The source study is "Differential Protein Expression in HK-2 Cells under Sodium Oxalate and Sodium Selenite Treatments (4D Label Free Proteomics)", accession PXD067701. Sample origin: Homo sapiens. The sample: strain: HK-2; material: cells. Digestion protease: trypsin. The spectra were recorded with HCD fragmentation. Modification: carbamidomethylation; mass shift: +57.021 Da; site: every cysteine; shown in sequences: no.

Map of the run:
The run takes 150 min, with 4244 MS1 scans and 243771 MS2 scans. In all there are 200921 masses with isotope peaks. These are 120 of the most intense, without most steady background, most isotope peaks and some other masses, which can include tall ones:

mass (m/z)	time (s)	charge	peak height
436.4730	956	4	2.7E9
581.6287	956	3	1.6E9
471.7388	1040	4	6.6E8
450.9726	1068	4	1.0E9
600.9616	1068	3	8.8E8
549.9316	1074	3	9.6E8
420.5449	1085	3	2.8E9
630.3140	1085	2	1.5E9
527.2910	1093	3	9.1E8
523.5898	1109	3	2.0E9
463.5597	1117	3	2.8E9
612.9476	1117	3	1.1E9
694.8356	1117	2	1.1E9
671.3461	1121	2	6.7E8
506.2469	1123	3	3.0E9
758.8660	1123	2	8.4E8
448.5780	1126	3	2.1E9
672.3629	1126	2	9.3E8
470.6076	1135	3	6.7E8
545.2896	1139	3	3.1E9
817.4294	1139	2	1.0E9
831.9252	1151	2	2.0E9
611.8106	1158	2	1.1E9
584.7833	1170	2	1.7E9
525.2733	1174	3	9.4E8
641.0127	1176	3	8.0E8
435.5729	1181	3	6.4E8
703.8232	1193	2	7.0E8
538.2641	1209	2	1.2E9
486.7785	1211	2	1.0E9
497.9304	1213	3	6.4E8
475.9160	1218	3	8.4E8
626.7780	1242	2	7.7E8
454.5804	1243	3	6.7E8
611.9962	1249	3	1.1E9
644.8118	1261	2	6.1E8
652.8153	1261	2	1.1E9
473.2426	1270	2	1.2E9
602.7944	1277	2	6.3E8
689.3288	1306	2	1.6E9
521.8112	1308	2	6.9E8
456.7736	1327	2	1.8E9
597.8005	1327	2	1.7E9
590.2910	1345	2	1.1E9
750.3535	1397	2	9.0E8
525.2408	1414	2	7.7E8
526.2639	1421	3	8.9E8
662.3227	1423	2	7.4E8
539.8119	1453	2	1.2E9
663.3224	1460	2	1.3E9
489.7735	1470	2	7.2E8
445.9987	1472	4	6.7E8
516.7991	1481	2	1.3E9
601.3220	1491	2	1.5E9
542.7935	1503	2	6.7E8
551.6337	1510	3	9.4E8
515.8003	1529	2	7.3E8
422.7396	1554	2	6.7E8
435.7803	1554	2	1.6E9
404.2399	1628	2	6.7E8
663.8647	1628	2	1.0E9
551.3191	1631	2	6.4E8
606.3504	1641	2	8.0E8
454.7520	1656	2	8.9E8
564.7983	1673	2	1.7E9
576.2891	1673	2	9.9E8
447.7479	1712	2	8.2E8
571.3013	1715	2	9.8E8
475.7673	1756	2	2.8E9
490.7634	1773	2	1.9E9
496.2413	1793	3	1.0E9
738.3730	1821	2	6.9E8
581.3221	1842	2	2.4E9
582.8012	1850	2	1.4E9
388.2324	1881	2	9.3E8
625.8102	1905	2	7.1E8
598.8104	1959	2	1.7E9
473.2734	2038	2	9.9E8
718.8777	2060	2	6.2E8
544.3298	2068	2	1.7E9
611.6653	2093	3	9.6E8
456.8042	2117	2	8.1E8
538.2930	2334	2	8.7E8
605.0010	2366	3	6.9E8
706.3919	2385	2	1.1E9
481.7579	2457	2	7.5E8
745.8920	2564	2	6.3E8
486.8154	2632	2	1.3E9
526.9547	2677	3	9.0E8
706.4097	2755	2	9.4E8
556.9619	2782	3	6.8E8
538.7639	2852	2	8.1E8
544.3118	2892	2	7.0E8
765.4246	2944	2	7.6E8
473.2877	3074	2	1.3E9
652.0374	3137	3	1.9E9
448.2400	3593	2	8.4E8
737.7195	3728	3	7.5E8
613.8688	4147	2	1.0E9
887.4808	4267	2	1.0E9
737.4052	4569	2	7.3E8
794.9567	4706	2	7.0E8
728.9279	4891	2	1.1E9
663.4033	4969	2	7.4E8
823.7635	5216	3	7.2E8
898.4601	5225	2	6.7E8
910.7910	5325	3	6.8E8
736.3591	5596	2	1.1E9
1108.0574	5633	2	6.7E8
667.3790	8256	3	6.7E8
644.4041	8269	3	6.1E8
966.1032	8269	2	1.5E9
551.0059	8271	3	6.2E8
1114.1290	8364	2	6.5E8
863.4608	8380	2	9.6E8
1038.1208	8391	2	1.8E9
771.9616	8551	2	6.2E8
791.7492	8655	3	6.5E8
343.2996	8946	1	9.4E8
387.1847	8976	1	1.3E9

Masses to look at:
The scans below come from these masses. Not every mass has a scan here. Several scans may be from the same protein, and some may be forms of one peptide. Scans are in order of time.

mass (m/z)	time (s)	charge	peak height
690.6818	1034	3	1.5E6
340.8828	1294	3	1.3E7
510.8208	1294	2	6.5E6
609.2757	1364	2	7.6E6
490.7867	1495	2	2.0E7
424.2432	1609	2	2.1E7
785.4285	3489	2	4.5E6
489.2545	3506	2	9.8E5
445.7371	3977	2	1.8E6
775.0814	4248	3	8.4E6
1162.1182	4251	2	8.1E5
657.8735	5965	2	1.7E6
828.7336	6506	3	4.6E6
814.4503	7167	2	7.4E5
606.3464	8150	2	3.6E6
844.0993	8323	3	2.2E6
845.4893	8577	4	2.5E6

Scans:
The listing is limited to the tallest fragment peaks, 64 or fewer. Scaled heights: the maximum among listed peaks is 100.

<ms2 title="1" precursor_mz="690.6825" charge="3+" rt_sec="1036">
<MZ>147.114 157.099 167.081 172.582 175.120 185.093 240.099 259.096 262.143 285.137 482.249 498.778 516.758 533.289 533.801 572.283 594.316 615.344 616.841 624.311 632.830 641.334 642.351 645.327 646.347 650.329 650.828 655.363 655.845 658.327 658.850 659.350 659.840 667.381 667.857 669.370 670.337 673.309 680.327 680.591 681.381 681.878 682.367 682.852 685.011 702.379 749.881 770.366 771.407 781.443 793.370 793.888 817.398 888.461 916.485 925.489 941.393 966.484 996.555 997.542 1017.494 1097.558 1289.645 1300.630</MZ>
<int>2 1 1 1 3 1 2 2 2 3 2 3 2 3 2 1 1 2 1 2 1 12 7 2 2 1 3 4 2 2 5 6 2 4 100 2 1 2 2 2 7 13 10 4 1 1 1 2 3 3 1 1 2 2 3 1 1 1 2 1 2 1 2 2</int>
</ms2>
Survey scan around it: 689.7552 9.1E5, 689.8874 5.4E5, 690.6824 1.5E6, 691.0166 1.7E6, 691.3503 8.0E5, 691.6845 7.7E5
Leading candidate: SPTAQSPTPSVEADSPDQKK
Match probability: 90%
Fragment annotation: 650.83 y12^2+, 1017.49 y9, 615.34 y5, 147.11 y1, 817.40 y7, 1300.63 y12, 770.37 b8, 185.09 b2, 157.10 a2, 702.38 y6, 749.88 y14^2+, 167.08 b2-H2O

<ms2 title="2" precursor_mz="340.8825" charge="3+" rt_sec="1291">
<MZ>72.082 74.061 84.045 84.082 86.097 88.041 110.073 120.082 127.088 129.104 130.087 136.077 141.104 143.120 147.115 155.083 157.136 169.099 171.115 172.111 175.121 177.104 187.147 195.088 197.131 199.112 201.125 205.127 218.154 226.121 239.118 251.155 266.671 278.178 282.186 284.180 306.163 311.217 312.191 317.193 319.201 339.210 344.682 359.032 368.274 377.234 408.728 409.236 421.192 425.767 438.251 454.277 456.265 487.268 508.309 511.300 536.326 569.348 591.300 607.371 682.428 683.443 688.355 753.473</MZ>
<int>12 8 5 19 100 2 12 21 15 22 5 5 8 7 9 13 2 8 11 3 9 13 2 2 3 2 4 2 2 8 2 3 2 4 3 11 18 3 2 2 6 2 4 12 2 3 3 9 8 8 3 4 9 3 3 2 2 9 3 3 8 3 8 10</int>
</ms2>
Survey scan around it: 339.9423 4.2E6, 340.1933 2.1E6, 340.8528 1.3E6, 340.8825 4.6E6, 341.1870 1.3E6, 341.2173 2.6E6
Leading candidate: LGPALIHTAK
Match probability: 99%
Fragment annotation: 86.10 immonium L/I, 129.10 y1-H2O, 84.08 immonium K-NH3, 127.09 int. GP-CO, 155.08 int. GP, 110.07 immonium H, 284.18 y8^3+, 171.12 b2, 753.47 y7, 147.12 y1, 456.27 y4, 569.35 y5, 226.12 int. GPA, 682.43 y6, 141.10 int. PA-CO, 169.10 int. PA, 425.77 y8^2+, 74.06 y1^2+, 143.12 a2, 319.20 y3, 130.09 y1-NH3, 201.13 y2-NH3, 454.28 y9^2+, 438.25 y4-H2O, 251.16 int. IH, 282.19 int. PAL, 239.12 int. HT, 218.15 y2, 339.21 b4

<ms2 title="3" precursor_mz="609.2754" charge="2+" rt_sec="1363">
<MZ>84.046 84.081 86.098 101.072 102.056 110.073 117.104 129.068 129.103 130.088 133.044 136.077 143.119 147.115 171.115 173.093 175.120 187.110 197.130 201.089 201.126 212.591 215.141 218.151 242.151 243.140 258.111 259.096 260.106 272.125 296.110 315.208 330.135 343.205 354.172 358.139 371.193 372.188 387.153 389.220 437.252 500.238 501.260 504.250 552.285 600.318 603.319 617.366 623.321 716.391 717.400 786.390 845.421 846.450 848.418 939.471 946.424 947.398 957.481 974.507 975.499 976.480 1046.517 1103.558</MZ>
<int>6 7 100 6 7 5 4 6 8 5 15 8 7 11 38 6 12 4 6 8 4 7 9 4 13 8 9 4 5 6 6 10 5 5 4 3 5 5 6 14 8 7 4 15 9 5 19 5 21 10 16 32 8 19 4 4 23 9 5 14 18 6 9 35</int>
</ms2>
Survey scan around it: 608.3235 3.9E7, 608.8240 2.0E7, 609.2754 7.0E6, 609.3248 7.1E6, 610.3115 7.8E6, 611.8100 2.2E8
Leading candidate: GDVCYADVYR
Match probability: 99%
Fragment annotation: 786.39 y6, 946.42 y7, 623.32 y5, 133.04 immonium C(cam), 175.12 y1, 552.29 y4, 136.08 immonium Y, 437.25 y3, 272.13 b3

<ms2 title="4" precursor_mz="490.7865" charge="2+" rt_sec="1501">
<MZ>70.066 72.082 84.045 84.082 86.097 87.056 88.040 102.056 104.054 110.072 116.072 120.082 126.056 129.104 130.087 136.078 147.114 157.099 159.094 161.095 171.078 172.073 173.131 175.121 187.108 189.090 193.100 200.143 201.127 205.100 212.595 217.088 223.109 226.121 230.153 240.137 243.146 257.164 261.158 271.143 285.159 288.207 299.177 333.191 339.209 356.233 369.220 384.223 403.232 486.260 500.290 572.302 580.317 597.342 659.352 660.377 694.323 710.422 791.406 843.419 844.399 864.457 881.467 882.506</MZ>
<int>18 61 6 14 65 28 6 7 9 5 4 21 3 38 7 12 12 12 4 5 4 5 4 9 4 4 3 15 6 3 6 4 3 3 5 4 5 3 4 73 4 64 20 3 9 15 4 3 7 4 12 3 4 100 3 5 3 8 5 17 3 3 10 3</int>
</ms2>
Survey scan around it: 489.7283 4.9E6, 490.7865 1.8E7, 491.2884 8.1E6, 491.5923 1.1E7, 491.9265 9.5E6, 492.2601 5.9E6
Leading candidate: VGNLPPDIR
Match probability: 99%
Fragment annotation: 597.34 y5, 271.14 b3, 86.10 immonium L/I, 288.21 y2, 72.08 immonium V, 129.10 a2, 87.06 immonium N, 299.18 y5^2+, 70.07 immonium P, 356.23 a4, 500.29 y4, 157.10 b2, 175.12 y1, 710.42 y6, 403.23 y3, 88.04 immonium D, 172.07 int. GN, 243.15 a3, 285.16 int. GNL, 580.32 y5-NH3, 384.22 b4, 864.46 y8-NH3

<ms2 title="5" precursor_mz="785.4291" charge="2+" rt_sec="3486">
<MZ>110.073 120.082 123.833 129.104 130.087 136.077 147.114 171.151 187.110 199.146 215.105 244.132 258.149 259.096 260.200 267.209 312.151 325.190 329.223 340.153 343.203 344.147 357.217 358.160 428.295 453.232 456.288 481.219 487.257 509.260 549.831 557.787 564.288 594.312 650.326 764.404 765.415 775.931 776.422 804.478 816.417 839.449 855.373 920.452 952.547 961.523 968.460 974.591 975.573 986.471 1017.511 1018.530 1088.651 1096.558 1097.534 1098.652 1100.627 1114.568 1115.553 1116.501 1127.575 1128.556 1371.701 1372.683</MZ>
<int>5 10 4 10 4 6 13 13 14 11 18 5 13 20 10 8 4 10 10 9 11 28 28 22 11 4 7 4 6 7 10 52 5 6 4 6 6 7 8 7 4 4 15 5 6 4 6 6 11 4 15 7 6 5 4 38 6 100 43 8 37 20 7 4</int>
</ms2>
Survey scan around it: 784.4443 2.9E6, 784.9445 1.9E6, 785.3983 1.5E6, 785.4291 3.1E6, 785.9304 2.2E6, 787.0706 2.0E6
Leading candidate: VVSGLPPSGSWQDLK
Match probability: 99%
Fragment annotation: 1114.57 y10, 557.79 y10^2+, 357.22 y3-H2O, 1017.51 y9, 258.15 int. SGL, 171.15 a2, 147.11 y1, 199.15 b2, 428.30 a5, 343.20 b4, 260.20 y2, 129.10 y1-H2O, 325.19 b4-H2O, 776.42 p-H2O^2+, 456.29 b5, 1371.70 y13, 509.26 y9^2+, 1096.56 y10-H2O, 244.13 int. VSG, 920.45 y8, 130.09 y1-NH3, 1097.53 y10-NH3

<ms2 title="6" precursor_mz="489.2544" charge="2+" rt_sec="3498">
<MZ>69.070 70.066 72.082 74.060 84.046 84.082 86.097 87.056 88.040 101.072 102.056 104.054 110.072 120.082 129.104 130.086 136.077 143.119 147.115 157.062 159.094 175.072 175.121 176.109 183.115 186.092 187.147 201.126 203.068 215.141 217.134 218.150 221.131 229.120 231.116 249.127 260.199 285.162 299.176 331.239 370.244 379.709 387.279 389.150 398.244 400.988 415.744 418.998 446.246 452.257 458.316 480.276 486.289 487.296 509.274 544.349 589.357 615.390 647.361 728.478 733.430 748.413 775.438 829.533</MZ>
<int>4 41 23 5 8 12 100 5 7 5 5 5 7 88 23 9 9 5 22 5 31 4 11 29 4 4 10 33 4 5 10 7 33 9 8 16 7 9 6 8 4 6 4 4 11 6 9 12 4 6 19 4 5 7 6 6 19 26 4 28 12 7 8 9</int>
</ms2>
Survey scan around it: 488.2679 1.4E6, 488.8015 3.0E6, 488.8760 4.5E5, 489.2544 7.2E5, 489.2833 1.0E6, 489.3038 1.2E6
Leading candidate: SDWMAVIR
Match probability: 50%
Fragment annotation: 86.10 immonium L/I, 159.09 immonium W, 72.08 immonium V, 589.36 y5, 458.32 y4, 175.12 y1, 775.44 y6, 88.04 immonium D, 379.71 y6-NH3^2+, 104.05 immonium M, 175.07 a2, 387.28 y3, 203.07 b2, 389.15 b3

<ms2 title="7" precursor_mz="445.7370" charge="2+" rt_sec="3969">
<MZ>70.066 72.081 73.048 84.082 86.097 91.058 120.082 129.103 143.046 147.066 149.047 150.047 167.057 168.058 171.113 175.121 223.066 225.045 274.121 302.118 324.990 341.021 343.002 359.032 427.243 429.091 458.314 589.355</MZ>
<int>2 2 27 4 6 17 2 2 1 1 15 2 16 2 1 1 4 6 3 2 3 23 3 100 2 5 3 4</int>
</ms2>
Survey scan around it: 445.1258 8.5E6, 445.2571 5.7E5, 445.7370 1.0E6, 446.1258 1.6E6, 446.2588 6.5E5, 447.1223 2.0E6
Leading candidate: DWMAVIR
Match probability: 50%
Fragment annotation: 86.10 immonium L/I, 589.36 y5, 274.12 a2, 458.31 y4, 72.08 immonium V, 302.12 b2, 175.12 y1

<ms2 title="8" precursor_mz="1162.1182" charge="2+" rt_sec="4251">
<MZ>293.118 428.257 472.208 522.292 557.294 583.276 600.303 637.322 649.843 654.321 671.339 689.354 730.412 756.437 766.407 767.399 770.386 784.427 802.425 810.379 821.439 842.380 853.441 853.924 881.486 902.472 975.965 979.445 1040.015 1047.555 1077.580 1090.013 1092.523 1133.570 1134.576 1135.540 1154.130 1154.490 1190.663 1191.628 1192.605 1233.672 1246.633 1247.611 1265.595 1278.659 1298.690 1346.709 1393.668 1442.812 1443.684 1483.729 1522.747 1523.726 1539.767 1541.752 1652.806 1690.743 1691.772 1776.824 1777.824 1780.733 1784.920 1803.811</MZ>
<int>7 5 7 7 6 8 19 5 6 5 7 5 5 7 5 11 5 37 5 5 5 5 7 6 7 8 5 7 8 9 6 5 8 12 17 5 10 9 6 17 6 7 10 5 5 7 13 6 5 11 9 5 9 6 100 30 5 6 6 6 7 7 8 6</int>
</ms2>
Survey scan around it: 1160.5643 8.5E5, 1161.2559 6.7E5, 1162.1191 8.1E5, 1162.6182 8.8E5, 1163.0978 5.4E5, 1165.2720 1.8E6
Leading candidate: ALKDENLPPVICQDVENLQK
Match probability: 90%
Fragment annotation: 1539.77 y13, 784.43 b7, 767.40 b7-NH3, 1246.63 y10, 1522.75 y13-NH3, 472.21 int. DENL, 881.49 b8, 671.34 b6, 1077.58 b10, 557.29 b5, 1190.66 b11, 730.41 y6, 654.32 b6-NH3, 770.39 y13^2+, 428.26 b4, 766.41 b7-H2O

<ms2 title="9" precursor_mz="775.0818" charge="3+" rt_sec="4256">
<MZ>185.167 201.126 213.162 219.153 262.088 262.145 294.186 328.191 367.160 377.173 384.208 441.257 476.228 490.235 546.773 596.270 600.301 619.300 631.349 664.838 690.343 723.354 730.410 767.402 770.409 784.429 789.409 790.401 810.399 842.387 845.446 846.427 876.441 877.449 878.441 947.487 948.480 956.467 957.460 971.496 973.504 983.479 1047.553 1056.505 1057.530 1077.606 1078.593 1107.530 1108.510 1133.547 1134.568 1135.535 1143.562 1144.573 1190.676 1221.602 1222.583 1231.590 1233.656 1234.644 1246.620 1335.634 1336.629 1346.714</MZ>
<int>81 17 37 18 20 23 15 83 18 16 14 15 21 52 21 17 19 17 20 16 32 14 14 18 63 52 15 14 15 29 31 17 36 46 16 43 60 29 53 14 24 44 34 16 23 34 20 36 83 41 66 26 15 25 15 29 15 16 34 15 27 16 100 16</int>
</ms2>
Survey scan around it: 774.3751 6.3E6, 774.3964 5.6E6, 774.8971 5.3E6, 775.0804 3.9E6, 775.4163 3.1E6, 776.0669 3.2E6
The same neutral mass as scan 8, at another charge and at about the same time. Recurring here: scan 8's b7, b11, y6 and y10.
Leading candidate: ALKDENLPPVICQDVENLQK
Match probability: 90%
Fragment annotation: 770.41 y13^2+, 948.48 y16^2+, 784.43 b7, 1133.55 y9, 1077.61 b10, 845.45 y7, 956.47 y8-NH3, 1246.62 y10, 973.50 y8, 631.35 y5, 767.40 b7-NH3, 664.84 y11-NH3^2+, 294.19 int. PPV, 1190.68 b11, 730.41 y6, 384.21 b7-NH3^2+

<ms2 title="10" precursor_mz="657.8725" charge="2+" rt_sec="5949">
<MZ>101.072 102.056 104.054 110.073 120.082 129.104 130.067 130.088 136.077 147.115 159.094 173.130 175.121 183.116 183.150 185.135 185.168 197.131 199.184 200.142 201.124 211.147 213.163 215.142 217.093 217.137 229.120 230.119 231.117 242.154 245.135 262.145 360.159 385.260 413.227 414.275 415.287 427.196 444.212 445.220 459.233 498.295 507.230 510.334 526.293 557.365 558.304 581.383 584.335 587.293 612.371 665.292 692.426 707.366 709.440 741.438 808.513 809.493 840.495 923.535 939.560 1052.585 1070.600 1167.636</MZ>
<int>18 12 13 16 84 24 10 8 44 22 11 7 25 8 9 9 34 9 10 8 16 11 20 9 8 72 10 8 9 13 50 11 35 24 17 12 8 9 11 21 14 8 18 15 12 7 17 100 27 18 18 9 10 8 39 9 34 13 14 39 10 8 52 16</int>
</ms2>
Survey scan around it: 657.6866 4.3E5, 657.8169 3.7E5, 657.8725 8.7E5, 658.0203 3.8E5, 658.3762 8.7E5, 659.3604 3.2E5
Leading candidate: FPFDVQPVPLR
Match probability: 99%
Fragment annotation: 581.38 y5, 120.08 immonium F, 217.14 a2, 1070.60 y9, 245.14 b2, 709.44 y6, 923.54 y8, 360.16 int. PFD, 808.51 y7, 584.34 y10^2+, 175.12 y1, 385.26 y3, 101.07 immonium Q, 507.23 b4, 211.15 int. PL, 692.43 y6-NH3, 183.15 int. PL-CO, 197.13 int. PV, 1052.59 y9-H2O

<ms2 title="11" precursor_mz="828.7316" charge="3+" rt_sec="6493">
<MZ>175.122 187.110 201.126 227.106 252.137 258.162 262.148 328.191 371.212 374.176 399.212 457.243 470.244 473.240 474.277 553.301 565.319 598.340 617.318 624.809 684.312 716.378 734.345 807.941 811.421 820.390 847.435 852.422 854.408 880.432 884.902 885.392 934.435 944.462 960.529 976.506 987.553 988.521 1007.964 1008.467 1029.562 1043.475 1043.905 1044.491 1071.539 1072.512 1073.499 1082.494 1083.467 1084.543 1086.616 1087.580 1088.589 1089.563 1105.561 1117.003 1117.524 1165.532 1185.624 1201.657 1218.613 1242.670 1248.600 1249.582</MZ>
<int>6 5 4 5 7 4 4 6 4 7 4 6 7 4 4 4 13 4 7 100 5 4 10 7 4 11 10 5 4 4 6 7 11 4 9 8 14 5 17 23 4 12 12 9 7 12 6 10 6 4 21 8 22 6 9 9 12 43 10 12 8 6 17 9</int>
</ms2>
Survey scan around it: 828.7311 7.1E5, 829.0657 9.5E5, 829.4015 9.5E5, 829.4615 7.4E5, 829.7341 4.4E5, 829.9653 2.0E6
Leading candidate: GPPFAFVEFEDPRDAEDAVYGR
Match probability: 90%
Fragment annotation: 624.81 y11^2+, 1165.53 y20^2+, 1008.47 y17^2+ isotope, 1248.60 y11, 1007.96 y17^2+, 565.32 y5, 1043.48 y18^2+, 934.44 y16^2+, 820.39 y14^2+, 1117.00 y19^2+, 617.32 b6, 470.24 b5, 252.14 b3, 175.12 y1, 884.90 y15^2+, 371.21 a4, 716.38 b7, 399.21 b4, 880.43 y8

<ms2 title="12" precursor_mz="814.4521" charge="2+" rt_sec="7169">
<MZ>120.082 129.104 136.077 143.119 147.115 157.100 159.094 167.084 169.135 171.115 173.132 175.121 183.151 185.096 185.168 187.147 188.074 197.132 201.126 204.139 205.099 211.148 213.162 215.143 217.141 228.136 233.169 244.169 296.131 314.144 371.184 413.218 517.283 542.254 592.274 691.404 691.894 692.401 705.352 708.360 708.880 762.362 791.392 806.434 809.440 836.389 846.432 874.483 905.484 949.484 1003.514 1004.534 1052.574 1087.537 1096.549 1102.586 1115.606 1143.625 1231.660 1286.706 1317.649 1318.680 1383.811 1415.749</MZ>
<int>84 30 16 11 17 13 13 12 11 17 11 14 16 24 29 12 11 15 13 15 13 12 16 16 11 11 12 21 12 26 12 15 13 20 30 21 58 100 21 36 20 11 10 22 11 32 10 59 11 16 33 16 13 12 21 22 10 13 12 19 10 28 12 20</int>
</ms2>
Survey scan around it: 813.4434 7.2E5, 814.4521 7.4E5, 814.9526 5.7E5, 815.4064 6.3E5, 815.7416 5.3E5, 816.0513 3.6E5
Leading candidate: IVPSEVEPFLSWPK
Match probability: 99%
Fragment annotation: 120.08 immonium F, 874.48 y7, 708.36 y12^2+, 1003.51 y8, 129.10 y1-H2O, 185.17 a2, 1318.68 y11, 1102.59 y9, 244.17 y2, 1415.75 y12, 542.25 int. PSEVE, 147.12 y1, 213.16 b2, 413.22 y3-NH3, 159.09 immonium W, 517.28 y4, 1231.66 y10

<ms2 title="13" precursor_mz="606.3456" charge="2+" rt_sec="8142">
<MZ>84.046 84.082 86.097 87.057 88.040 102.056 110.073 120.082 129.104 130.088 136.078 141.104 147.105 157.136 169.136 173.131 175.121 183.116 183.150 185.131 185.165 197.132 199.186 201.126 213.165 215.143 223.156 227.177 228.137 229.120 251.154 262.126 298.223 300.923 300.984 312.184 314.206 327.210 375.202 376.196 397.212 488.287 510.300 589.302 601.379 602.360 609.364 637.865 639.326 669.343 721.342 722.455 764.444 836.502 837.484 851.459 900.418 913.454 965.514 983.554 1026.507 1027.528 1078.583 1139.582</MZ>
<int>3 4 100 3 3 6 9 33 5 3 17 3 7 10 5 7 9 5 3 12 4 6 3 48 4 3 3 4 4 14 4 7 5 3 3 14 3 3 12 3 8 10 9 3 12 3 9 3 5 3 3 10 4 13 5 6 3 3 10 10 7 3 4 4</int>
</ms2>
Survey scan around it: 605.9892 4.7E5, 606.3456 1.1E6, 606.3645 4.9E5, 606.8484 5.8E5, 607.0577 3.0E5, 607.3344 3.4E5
Leading candidate: DLFNLVLSYK
Match probability: 99%
Fragment annotation: 86.10 immonium L/I, 201.13 a2, 120.08 immonium F, 136.08 immonium Y, 229.12 b2, 836.50 y7, 983.55 y8, 722.46 y6, 488.29 int. LFNL, 510.30 y4, 609.36 y5, 397.21 y3, 129.10 y1-H2O, 84.08 immonium K-NH3, 228.14 int. NL, 87.06 immonium N, 130.09 y1-NH3, 88.04 a1, 376.20 b3

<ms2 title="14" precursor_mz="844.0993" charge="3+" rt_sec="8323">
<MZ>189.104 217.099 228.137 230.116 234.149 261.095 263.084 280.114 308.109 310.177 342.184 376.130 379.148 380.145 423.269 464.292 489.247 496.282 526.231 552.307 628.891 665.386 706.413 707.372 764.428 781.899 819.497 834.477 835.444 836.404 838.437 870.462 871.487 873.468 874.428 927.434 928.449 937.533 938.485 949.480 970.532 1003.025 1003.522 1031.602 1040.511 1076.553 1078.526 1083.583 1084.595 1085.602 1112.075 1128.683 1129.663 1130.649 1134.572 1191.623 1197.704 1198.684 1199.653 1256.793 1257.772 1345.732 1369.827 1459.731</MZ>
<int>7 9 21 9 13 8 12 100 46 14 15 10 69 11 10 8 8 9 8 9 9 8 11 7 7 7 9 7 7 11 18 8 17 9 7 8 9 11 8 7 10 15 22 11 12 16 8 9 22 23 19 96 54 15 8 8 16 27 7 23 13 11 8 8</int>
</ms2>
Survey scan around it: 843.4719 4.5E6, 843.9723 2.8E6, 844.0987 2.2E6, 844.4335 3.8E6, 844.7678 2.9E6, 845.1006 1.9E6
Leading candidate: CFAFMEMDEIKPGPIVIELYK
Match probability: 99%
Fragment annotation: 280.11 a2, 1128.68 y10, 379.15 b3, 308.11 b2, 1003.52 y17^2+ isotope, 1112.08 y19^2+, 1076.55 y18^2+, 1003.03 y17^2+, 310.18 y2, 1031.60 y9, 552.31 y4, 628.89 y11^2+, 464.29 int. PGPIV, 665.39 y5, 1369.83 y12

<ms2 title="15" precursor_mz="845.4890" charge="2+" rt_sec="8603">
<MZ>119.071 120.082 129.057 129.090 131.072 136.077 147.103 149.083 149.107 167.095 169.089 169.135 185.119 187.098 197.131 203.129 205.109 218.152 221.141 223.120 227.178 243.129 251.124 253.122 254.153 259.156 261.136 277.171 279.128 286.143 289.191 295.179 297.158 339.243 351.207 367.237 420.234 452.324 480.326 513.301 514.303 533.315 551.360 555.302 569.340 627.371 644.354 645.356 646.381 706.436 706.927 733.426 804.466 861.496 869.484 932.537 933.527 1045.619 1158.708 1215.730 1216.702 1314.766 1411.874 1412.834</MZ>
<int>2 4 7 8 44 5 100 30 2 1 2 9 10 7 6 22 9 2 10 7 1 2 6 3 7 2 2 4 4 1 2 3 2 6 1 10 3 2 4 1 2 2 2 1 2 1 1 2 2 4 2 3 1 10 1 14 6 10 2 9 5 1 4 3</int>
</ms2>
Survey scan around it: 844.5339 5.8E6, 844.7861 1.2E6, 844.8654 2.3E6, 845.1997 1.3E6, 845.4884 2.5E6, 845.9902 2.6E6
Leading candidate: FMPVGLIAGASLLMAAK
Match probability: 99%
Fragment annotation: 932.54 y10, 861.50 y9, 1045.62 y11, 1215.73 y13, 251.12 a2, 120.08 immonium F, 706.44 y15^2+, 1411.87 y15, 420.23 y4, 733.43 y7, 533.32 y5, 289.19 y3, 1158.71 y12, 645.36 b6, 218.15 y2, 514.30 y11-H2O^2+, 804.47 y8

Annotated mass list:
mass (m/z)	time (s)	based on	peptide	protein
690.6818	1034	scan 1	SPTAQSPTPSVEADSPDQKK	GRAMD2B
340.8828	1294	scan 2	LGPALIHTAK	SDHC
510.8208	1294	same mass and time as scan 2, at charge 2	LGPALIHTAK	SDHC
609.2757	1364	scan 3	GDVCYADVYR	SRSF1
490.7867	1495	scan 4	VGNLPPDIR	SRSF1
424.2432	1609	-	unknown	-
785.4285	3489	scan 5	VVSGLPPSGSWQDLK	SRSF1
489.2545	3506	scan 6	SDWMAVIR (only a guess)	PPP1R10, if the peptide is right
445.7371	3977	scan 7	DWMAVIR (uncertain)	PPP1R10, if the peptide is right
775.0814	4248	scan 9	ALKDENLPPVICQDVENLQK	NUP58
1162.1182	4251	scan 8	ALKDENLPPVICQDVENLQK	NUP58
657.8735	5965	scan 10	FPFDVQPVPLR	AIDA
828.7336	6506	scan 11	GPPFAFVEFEDPRDAEDAVYGR	SRSF1
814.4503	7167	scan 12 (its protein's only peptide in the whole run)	IVPSEVEPFLSWPK	SLC38A5 (rests on one peptide)
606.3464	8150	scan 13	DLFNLVLSYK	ZFYVE27
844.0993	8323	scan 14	CFAFMEMDEIKPGPIVIELYK	AIDA
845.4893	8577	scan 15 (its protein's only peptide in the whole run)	FMPVGLIAGASLLMAAK	TMEM14B (or a close relative) (rests on one peptide)

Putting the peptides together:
- Scans 3, 4, 5 and 11: 4 peptides of Serine/arginine-rich splicing factor 1 (SRSF1, Q07955). These scans cover residues 20-28, 53-74, 124-138 and 145-154 of its 248 residues.
- Scans 10 and 14: 2 peptides of Axin interactor, dorsalization-associated protein (AIDA, Q96BJ3). These scans cover residues 108-118 and 257-277 of its 306 residues.